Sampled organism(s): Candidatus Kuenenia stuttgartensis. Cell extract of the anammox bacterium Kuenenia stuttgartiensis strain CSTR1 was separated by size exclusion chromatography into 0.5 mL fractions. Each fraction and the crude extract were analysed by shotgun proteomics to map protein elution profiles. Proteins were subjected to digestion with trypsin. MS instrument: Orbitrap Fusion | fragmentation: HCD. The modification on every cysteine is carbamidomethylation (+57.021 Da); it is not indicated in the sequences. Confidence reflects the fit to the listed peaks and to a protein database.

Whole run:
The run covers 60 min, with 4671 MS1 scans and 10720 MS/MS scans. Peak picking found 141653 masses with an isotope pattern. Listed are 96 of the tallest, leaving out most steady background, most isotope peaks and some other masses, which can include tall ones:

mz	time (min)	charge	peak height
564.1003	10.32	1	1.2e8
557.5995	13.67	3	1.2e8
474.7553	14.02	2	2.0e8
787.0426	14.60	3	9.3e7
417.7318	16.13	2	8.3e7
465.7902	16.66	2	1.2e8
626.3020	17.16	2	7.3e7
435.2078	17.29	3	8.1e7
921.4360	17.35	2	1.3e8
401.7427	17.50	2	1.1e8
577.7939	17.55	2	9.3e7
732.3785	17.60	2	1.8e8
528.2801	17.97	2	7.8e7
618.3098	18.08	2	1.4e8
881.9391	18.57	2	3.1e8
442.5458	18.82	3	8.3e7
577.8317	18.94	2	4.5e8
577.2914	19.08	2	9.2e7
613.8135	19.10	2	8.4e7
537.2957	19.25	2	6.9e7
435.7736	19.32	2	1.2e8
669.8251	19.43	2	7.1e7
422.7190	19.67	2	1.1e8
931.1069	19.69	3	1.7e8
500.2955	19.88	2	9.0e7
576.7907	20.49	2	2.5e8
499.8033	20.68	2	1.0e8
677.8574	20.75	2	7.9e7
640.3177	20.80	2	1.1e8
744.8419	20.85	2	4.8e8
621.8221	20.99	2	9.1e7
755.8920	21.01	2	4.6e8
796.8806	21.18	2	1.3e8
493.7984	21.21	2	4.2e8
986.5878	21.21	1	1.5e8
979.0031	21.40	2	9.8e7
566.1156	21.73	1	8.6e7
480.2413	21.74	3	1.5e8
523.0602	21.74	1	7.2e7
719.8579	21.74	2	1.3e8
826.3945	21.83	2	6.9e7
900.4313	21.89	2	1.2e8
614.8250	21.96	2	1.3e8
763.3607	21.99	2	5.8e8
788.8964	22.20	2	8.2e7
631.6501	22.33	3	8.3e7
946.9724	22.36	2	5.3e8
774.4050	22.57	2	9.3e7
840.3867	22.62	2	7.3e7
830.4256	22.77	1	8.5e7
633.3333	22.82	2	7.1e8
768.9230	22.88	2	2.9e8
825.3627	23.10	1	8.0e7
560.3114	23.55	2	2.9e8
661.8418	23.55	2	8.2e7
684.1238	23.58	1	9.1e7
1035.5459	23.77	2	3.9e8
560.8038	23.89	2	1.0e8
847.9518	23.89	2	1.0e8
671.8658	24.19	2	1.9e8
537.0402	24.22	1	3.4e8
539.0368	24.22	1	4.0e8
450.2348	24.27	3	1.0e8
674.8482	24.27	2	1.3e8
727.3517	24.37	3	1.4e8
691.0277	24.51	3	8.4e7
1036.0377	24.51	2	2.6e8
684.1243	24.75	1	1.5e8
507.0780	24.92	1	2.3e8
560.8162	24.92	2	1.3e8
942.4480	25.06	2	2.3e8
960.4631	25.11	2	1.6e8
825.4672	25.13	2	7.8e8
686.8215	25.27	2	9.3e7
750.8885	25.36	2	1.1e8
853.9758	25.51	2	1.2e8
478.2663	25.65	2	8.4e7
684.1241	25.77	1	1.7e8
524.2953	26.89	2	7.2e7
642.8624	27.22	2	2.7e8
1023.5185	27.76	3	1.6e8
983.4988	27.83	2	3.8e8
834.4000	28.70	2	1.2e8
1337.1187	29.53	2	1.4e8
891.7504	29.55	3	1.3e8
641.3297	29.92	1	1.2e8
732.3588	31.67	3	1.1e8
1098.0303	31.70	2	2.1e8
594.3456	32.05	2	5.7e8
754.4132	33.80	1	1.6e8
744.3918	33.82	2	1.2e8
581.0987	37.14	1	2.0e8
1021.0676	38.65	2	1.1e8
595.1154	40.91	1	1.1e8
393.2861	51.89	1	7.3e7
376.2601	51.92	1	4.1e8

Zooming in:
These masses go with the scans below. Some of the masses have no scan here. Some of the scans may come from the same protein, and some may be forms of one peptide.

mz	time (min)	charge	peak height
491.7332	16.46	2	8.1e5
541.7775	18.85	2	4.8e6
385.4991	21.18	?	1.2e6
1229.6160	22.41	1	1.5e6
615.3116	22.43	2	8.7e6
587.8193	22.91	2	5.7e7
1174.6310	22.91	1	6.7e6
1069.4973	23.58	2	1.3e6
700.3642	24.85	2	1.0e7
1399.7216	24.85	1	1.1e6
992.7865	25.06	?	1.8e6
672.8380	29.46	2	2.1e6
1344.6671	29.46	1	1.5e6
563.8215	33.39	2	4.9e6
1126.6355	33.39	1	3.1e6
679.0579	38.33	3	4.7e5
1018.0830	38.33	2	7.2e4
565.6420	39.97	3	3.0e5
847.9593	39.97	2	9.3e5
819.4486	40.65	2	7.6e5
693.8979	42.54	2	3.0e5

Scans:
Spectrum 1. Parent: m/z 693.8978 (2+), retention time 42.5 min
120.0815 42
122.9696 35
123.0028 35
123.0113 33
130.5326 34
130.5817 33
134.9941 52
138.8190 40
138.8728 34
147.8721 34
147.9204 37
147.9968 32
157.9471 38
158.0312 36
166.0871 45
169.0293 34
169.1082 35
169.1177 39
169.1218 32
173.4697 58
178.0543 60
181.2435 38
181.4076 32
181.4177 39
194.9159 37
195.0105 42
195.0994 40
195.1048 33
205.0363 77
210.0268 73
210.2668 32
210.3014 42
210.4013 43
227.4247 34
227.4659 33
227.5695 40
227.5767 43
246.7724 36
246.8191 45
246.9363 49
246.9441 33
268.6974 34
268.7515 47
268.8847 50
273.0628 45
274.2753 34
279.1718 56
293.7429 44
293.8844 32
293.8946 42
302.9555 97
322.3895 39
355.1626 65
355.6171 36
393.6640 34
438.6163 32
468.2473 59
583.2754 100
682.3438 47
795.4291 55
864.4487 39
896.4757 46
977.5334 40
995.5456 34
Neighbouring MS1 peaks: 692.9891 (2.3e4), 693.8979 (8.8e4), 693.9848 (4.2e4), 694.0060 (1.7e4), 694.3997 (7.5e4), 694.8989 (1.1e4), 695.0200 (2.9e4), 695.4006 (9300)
Fragment matches:
mz,ion
166.0871,y1 +F
279.1718,y2 +L
896.4757,b8
995.5456,b9 +V
977.5334,b9-H2O
120.0815,F immonium
Peptide call: ISIPQEIDVLLF
Est. probability: 0.70
Source protein: Putative undeca heme containing cytochrome c protein (torC, Q1Q0V4, Kuenenia stuttgartiensis), if the peptide is right

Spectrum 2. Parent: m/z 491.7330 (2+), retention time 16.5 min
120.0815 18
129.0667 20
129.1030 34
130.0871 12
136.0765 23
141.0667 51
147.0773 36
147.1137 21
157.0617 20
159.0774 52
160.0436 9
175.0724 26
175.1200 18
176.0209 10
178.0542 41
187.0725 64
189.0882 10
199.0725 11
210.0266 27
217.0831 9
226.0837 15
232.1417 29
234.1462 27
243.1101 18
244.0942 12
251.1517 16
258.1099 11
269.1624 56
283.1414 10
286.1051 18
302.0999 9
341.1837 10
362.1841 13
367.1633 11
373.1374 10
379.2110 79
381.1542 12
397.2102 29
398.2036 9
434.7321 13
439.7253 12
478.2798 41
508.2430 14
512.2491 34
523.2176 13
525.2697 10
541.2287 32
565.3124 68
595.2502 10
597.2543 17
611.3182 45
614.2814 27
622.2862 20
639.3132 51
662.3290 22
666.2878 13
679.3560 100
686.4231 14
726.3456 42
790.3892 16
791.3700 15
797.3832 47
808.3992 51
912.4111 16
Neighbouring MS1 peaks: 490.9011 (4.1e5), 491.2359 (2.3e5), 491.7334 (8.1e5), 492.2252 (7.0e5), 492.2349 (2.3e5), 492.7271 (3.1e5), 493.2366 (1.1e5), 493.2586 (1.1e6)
Fragment matches:
mz,ion
175.1200,y1 +R
232.1417,y2 +G
379.2110,y3 +F
478.2798,y4 +V
565.3124,y5 +S
679.3560,y6 +N
808.3992,y7 +E
175.0724,b2 +SS
362.1841,y3-NH3
662.3290,y6-NH3
790.3892,y7-H2O
791.3700,y7-NH3
157.0617,b2-H2O
286.1051,b3-H2O
147.0773,a2
120.0815,F immonium
Peptide call: SSENSVFGR
Est. probability: 0.99
Source protein: Putative undeca heme containing cytochrome c protein (torC, Q1Q0V4, Kuenenia stuttgartiensis)

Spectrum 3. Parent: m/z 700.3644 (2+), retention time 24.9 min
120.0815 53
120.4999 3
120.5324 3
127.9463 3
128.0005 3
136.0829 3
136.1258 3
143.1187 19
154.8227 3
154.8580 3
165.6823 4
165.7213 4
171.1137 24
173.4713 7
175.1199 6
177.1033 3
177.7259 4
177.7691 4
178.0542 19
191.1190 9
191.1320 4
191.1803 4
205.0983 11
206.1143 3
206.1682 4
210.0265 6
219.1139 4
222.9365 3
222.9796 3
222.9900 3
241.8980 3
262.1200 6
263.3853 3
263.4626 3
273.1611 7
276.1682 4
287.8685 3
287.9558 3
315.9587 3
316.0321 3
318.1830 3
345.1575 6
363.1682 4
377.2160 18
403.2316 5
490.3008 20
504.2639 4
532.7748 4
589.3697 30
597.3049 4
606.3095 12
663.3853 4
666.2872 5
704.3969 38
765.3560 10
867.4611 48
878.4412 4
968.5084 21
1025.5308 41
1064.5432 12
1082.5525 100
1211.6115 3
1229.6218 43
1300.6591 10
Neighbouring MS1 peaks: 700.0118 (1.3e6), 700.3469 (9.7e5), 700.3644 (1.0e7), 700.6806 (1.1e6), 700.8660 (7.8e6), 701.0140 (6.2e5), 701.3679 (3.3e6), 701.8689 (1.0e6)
Fragment matches:
mz,ion
175.1199,y1 +R
276.1682,y2 +T
377.2160,y3 +T
490.3008,y4 +I
589.3697,y5 +V
704.3969,y6 +D
867.4611,y7 +Y
968.5084,y8 +T
1025.5308,y9 +G
1082.5525,y10 +G
1229.6218,y11 +F
1300.6591,y12 +A
171.1137,b2 +VA
318.1830,b3 +F
504.2639,y9-H2O(2+)
1064.5432,y10-H2O
532.7748,y10-H2O(2+)
1211.6115,y11-H2O
606.3095,y11-H2O(2+)
143.1187,a2
177.1033,internal FG-CO
191.1190,internal AF-CO
205.0983,internal FG
219.1139,internal AF
262.1200,internal FGG
363.1682,internal FGGT
120.0815,F immonium
Peptide call: VAFGGTYDVITTR
Est. probability: 0.99
Source protein: Putative undeca heme containing cytochrome c protein (torC, Q1Q0V4, Kuenenia stuttgartiensis)

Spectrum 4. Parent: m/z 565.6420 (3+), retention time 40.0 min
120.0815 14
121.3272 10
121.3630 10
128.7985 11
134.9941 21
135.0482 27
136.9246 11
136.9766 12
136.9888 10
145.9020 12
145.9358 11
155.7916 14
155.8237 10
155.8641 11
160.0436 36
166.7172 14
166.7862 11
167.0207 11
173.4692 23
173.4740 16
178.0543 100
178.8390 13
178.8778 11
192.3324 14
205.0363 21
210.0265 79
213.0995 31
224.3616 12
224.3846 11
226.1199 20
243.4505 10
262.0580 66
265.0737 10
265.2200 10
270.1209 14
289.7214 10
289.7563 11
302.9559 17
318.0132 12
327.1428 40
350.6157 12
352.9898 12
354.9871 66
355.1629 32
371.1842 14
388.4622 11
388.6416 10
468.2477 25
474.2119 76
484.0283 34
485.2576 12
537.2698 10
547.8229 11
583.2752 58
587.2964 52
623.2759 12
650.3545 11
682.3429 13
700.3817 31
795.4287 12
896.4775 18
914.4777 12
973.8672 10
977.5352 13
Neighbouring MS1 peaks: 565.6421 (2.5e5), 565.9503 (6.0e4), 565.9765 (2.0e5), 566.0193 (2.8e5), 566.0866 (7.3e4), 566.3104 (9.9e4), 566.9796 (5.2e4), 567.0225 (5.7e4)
Fragment matches:
mz,ion
213.0995,y2 +HG
270.1209,y3 +G
327.1428,y4 +G
474.2119,y5 +F
587.2964,y6 +L
700.3817,y7 +L
914.4777,y9 +DV
896.4775,b8
650.3545,b6-H2O
977.5352,b9-H2O
355.1629,internal PQE
468.2477,internal IPQE
583.2752,internal PQEID
682.3429,internal PQEIDV
120.0815,F immonium
Peptide call: ISIPQEIDVLLFGGHG
Est. probability: 0.99
Source protein: Putative undeca heme containing cytochrome c protein (torC, Q1Q0V4, Kuenenia stuttgartiensis)

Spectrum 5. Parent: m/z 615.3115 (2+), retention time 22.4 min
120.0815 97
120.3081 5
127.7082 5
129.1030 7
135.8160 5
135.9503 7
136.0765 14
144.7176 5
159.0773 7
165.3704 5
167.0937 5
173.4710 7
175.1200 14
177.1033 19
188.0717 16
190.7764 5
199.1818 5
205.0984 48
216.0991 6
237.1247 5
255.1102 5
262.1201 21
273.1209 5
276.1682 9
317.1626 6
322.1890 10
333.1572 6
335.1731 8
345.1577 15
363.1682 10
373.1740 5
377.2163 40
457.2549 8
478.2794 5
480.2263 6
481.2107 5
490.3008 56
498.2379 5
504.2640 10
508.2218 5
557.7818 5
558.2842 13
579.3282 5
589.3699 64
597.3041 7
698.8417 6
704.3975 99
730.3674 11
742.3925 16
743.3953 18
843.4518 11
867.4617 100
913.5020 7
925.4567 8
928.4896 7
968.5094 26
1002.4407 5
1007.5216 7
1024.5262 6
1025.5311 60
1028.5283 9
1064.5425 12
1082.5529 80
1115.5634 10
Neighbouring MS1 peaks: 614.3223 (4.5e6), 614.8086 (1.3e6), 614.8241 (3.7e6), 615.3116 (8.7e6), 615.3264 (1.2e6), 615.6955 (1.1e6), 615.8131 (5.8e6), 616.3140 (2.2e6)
Relative to scan 3, this peptide measures about 170.11 Da lighter. Shared peaks include that scan's y3, y4, y5, y6, y7, y8, y9 and y10.
Fragment matches:
mz,ion
175.1200,y1 +R
276.1682,y2 +T
377.2163,y3 +T
490.3008,y4 +I
589.3699,y5 +V
704.3975,y6 +D
867.4617,y7 +Y
968.5094,y8 +T
1025.5311,y9 +G
1082.5529,y10 +G
205.0984,b2 +FG
262.1201,b3 +G
363.1682,b4 +T
1007.5216,y9-H2O
504.2640,y9-H2O(2+)
1064.5425,y10-H2O
345.1577,b4-H2O
508.2218,b5-H2O
177.1033,a2
335.1731,a4
159.0773,internal GT
216.0991,internal GGT
120.0815,F immonium
136.0765,Y immonium
Peptide call: FGGTYDVITTR
Est. probability: 0.99
Source protein: Putative undeca heme containing cytochrome c protein (torC, Q1Q0V4, Kuenenia stuttgartiensis)

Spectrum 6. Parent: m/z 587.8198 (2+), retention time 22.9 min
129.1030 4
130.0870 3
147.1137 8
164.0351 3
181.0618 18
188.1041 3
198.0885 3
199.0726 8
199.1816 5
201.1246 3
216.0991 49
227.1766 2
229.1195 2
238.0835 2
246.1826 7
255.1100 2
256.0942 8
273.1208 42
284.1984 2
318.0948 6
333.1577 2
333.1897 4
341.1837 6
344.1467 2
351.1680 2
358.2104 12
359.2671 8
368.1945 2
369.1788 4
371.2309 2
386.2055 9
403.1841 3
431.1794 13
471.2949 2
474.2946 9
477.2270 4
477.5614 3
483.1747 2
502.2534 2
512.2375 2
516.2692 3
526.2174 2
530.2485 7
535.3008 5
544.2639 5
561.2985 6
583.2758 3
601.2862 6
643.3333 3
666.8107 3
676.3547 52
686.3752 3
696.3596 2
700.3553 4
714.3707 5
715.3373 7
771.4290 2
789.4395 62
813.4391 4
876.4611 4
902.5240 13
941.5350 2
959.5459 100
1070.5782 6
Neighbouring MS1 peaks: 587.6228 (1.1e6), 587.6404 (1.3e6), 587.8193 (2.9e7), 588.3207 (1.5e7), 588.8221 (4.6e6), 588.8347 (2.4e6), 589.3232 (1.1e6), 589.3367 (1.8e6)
Fragment matches:
mz,ion
147.1137,y1 +K
246.1826,y2 +V
359.2671,y3 +L
474.2946,y4 +D
676.3547,y6 +SD
789.4395,y7 +I
902.5240,y8 +L
959.5459,y9 +G
216.0991,b2 +SQ
273.1208,b3 +G
386.2055,b4 +L
129.1030,y1-H2O
130.0870,y1-NH3
771.4290,y7-H2O
941.5350,y9-H2O
1070.5782,y10-NH3
535.3008,y10-H2O(2+)
198.0885,b2-H2O
199.0726,b2-NH3
255.1100,b3-H2O
256.0942,b3-NH3
368.1945,b4-H2O
369.1788,b4-NH3
188.1041,a2
358.2104,a4
199.1816,internal LI-CO
201.1246,internal IS
227.1766,internal LI
229.1195,internal DL
284.1984,internal GLI
318.0948,internal SDD
344.1467,internal DDL
371.2309,internal GLIS
431.1794,internal ISDD
Peptide call: SQGLISDDLVK
Est. probability: 0.99
Source protein: Putative undeca heme containing cytochrome c protein (torC, Q1Q0V4, Kuenenia stuttgartiensis)

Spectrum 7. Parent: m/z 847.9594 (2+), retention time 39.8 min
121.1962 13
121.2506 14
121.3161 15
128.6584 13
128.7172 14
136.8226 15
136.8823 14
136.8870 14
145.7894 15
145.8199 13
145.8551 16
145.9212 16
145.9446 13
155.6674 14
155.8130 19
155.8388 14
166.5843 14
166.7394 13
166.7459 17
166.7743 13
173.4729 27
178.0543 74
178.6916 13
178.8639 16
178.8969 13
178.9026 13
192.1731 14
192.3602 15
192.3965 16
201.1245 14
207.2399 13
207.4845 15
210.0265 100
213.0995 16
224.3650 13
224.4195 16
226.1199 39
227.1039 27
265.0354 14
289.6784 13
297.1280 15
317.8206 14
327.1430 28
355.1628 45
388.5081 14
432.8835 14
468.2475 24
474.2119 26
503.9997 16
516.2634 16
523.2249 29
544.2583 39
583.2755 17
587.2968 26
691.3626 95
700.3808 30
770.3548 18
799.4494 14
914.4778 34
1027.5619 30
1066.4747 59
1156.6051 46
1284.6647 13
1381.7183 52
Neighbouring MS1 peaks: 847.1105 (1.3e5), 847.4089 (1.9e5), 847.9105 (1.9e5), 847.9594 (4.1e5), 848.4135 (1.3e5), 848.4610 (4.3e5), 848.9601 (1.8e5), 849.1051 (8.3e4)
Same neutral mass as scan 4, at another charge and at about the same time. Shared peaks include scan 4's y2, y4, y5, y6, y7 and y9.
Fragment matches:
mz,ion
213.0995,y2 +HG
327.1430,y4 +GG
474.2119,y5 +F
587.2968,y6 +L
700.3808,y7 +L
799.4494,y8 +V
914.4778,y9 +D
1027.5619,y10 +I
1156.6051,y11 +E
1284.6647,y12 +Q
1381.7183,y13 +P
691.3626,y13(2+)
201.1245,b2 +IS
355.1628,internal PQE
468.2475,internal IPQE
583.2755,internal PQEID
Peptide call: ISIPQEIDVLLFGGHG
Est. probability: 0.99
Source protein: Putative undeca heme containing cytochrome c protein (torC, Q1Q0V4, Kuenenia stuttgartiensis)

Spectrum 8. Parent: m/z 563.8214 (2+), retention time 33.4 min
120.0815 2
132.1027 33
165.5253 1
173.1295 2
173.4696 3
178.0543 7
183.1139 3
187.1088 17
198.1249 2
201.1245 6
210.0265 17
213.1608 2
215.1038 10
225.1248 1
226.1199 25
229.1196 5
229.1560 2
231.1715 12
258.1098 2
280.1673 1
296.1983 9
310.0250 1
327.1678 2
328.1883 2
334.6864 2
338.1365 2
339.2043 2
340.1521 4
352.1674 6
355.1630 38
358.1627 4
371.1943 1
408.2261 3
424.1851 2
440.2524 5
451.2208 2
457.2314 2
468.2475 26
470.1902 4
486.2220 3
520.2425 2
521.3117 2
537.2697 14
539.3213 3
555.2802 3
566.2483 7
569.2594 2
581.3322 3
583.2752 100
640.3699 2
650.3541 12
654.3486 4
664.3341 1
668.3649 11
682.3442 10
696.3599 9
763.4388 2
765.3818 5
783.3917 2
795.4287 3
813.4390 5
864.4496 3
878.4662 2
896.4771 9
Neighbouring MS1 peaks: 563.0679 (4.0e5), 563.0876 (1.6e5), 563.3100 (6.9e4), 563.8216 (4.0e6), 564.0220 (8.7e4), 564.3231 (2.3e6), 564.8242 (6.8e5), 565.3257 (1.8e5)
Compared with scan 7, the neutral mass is about 568.28 Da lighter. Recurring here: that scan's b2. Shifted by that mass: scan 7's y7 to 132.1027 (y1 here), y8 to 231.1715 (y2 here), y13 to 813.4390 (y7 here).
Fragment matches:
mz,ion
132.1027,y1 +L
231.1715,y2 +V
813.4390,y7
201.1245,b2 +IS
539.3213,b5 +IPQ
668.3649,b6 +E
896.4771,b8 +ID
213.1608,y2-H2O
328.1883,y3-H2O
795.4287,y7-H2O
183.1139,b2-H2O
296.1983,b3-H2O
521.3117,b5-H2O
650.3541,b6-H2O
763.4388,b7-H2O
878.4662,b8-H2O
173.1295,a2
640.3699,a6
339.2043,internal IPQ
340.1521,internal EID-H2O
355.1630,internal PQE
358.1627,internal EID
371.1943,internal QEI
457.2314,internal EIDV
468.2475,internal IPQE
486.2220,internal QEID
583.2752,internal PQEID
682.3442,internal PQEIDV
Peptide call: ISIPQEIDVL
Est. probability: 0.99
Source protein: Putative undeca heme containing cytochrome c protein (torC, Q1Q0V4, Kuenenia stuttgartiensis)

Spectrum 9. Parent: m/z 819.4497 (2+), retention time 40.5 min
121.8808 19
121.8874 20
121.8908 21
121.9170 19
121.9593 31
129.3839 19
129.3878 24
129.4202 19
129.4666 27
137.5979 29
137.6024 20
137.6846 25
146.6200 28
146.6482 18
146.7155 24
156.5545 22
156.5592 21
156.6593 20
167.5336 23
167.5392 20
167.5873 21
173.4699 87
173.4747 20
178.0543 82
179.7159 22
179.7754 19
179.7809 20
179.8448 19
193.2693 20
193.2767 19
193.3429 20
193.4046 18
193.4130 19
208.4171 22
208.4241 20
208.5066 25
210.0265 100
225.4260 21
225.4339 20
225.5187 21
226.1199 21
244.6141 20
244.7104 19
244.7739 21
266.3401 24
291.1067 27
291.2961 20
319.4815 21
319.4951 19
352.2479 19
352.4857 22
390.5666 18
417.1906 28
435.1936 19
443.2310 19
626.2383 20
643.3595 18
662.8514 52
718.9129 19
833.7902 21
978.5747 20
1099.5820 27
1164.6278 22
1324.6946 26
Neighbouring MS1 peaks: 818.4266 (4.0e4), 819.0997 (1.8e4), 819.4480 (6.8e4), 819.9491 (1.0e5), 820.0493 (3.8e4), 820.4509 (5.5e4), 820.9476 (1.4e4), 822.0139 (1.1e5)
Against scan 7, this peptide measures about 57.02 Da lighter. Shifted by that mass, divided by the ion's charge: that scan's y5 to 417.1906 (y4 here), y7 to 643.3595 (y6 here), y11 to 1099.5820 (y10 here), y13 to 1324.6946 (y12 here), y13(2+) to 662.8514 (y12(2+) here).
Fragment matches:
mz,ion
417.1906,y4
643.3595,y6 +LL
1099.5820,y10
1324.6946,y12 +PQ
662.8514,y12(2+)
Peptide call: ISIPQEIDVLLFGGH
Est. probability: 0.55
Source protein: Putative undeca heme containing cytochrome c protein (torC, Q1Q0V4, Kuenenia stuttgartiensis), if the peptide is right

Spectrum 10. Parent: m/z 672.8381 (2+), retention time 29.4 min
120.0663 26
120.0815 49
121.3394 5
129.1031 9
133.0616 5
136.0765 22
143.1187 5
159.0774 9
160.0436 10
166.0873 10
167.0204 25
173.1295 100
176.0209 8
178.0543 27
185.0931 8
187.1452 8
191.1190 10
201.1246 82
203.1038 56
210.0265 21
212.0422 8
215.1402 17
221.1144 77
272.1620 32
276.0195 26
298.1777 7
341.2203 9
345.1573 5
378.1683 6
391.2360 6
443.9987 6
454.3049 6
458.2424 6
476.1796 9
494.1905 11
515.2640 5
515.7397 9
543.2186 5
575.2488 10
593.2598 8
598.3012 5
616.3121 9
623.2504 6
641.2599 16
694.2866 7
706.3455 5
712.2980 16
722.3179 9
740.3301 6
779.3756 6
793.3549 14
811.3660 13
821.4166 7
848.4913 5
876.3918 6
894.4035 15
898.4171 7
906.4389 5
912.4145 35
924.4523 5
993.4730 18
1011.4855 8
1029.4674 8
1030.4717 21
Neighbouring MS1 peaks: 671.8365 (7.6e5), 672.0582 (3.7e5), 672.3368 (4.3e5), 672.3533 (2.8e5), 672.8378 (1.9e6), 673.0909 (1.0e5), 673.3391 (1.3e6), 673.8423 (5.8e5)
Fragment matches:
mz,ion
120.0663,y1 +T
221.1144,y2 +T
201.1246,b2 +TV
272.1620,b3 +A
912.4145,b9
1011.4855,b10 +V
203.1038,y2-H2O
458.2424,b5-H2O
515.2640,b6-H2O
616.3121,b7-H2O
779.3756,b8-H2O
894.4035,b9-H2O
993.4730,b10-H2O
173.1295,a2
159.0774,internal GT
187.1452,internal IT-CO
215.1402,internal IT
378.1683,internal YDV
120.0815,F immonium
136.0765,Y immonium
Peptide call: TVAFGGTYDVITT
Est. probability: 0.99
Source protein: Putative undeca heme containing cytochrome c protein (torC, Q1Q0V4, Kuenenia stuttgartiensis)

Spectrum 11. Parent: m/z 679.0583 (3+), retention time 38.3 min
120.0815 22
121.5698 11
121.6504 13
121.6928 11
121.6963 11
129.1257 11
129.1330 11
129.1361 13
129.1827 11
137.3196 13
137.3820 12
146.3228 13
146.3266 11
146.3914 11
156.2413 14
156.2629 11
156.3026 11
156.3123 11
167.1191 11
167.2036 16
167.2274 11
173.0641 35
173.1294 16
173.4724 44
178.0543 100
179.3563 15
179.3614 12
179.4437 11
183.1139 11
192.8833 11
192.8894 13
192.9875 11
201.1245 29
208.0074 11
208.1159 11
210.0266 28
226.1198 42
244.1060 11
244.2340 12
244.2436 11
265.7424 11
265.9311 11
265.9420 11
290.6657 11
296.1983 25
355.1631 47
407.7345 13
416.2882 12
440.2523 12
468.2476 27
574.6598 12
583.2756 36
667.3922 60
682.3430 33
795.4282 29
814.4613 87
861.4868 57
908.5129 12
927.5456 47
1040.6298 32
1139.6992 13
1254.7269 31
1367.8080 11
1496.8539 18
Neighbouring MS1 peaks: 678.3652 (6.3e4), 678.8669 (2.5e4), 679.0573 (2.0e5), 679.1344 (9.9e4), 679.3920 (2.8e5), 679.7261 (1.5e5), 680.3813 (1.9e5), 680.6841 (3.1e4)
Compared with scan 7, the neutral mass is about 340.25 Da heavier. Shared peaks include scan 7's b2. Moved by the same mass: that scan's y4 to 667.3922 (y7 here), y5 to 814.4613 (y8 here), y6 to 927.5456 (y9 here), y7 to 1040.6298 (y10 here), y8 to 1139.6992 (y11 here).
Fragment matches:
mz,ion
416.2882,y4
667.3922,y7 +GGH
814.4613,y8 +F
407.7345,y8(2+)
927.5456,y9 +L
1040.6298,y10 +L
1139.6992,y11 +V
1254.7269,y12 +D
1367.8080,y13 +I
1496.8539,y14 +E
861.4868,y16(2+) +PQ
574.6598,y16(3+)
201.1245,b2 +IS
183.1139,b2-H2O
296.1983,b3-H2O
173.1294,a2
355.1631,internal PQE
468.2476,internal IPQE
583.2756,internal PQEID
682.3430,internal PQEIDV
120.0815,F immonium
Peptide call: ISIPQEIDVLLFGGHGLVK
Est. probability: 0.99
Source protein: Putative undeca heme containing cytochrome c protein (torC, Q1Q0V4, Kuenenia stuttgartiensis)

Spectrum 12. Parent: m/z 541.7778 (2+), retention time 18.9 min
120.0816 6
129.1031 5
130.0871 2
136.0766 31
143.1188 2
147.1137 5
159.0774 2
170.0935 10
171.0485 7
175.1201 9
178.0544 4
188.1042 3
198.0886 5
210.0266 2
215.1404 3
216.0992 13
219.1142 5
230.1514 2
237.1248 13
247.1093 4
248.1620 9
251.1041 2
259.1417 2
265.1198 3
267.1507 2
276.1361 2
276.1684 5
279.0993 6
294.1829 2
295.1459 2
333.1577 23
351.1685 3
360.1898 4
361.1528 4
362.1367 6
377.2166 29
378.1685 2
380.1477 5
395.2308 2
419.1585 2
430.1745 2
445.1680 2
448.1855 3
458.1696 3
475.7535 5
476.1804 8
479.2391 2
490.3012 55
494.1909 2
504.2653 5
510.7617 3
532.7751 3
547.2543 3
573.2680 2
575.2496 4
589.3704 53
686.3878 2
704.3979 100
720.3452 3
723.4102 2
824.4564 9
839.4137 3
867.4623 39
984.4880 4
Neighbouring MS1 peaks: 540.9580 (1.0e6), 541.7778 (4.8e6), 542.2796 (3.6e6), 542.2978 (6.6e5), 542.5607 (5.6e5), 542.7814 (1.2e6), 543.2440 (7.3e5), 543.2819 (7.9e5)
Compared with scan 5, the neutral mass is about 147.07 Da lighter. The peaks in common include scan 5's y1, y2, y3, y4, y5, y6 and y7. Shifted by that mass: that scan's b4 to 216.0992 (b3 here).
Fragment matches:
mz,ion
175.1201,y1 +R
276.1684,y2 +T
377.2166,y3 +T
490.3012,y4 +I
589.3704,y5 +V
704.3979,y6 +D
867.4623,y7 +Y
216.0992,b3 +GGT
494.1909,b5 +YD
259.1417,y2-NH3
360.1898,y3-NH3
686.3878,y6-H2O
475.7535,y8-H2O(2+)
504.2653,y9-H2O(2+)
198.0886,b3-H2O
361.1528,b4-H2O
476.1804,b5-H2O
575.2496,b6-H2O
188.1042,a3
532.7751,precursor-H2O(2+)
159.0774,internal GT
215.1404,internal IT
237.1248,internal TY-CO
247.1093,internal TY-H2O
251.1041,internal YD-CO
265.1198,internal TY
279.0993,internal YD
362.1367,internal TYD-H2O
378.1685,internal YDV
380.1477,internal TYD
136.0766,Y immonium
Peptide call: GGTYDVITTR
Est. probability: 0.99
Source protein: Putative undeca heme containing cytochrome c protein (torC, Q1Q0V4, Kuenenia stuttgartiensis)

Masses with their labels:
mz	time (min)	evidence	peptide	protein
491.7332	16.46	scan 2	SSENSVFGR	torC
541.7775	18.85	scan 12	GGTYDVITTR	torC
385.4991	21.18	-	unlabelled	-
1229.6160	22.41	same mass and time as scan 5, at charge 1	FGGTYDVITTR	torC
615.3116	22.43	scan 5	FGGTYDVITTR	torC
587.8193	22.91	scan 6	SQGLISDDLVK	torC
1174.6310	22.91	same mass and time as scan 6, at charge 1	SQGLISDDLVK	torC
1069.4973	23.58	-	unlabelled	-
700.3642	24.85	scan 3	VAFGGTYDVITTR	torC
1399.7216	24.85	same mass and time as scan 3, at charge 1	VAFGGTYDVITTR	torC
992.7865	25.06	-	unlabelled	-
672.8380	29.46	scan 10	TVAFGGTYDVITT	torC
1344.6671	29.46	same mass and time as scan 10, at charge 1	TVAFGGTYDVITT	torC
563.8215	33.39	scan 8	ISIPQEIDVL	torC
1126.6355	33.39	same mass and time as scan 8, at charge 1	ISIPQEIDVL	torC
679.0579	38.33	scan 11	ISIPQEIDVLLFGGHGLVK	torC
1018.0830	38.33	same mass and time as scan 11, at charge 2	ISIPQEIDVLLFGGHGLVK	torC
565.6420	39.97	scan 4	ISIPQEIDVLLFGGHG	torC
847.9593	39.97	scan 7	ISIPQEIDVLLFGGHG	torC
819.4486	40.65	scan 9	ISIPQEIDVLLFGGH (uncertain)	torC, if the peptide is right
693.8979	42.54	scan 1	ISIPQEIDVLLF (uncertain)	torC, if the peptide is right

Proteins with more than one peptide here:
- Scans 2, 3, 4, 5, 6, 7, 8, 10, 11 and 12: 9 peptides of Putative undeca heme containing cytochrome c protein (torC, Q1Q0V4, Kuenenia stuttgartiensis). These scans cover residues 267-280, 341-349, 355-365 and 381-399 of its 404 residues. Scans 1 and 9 may belong here too.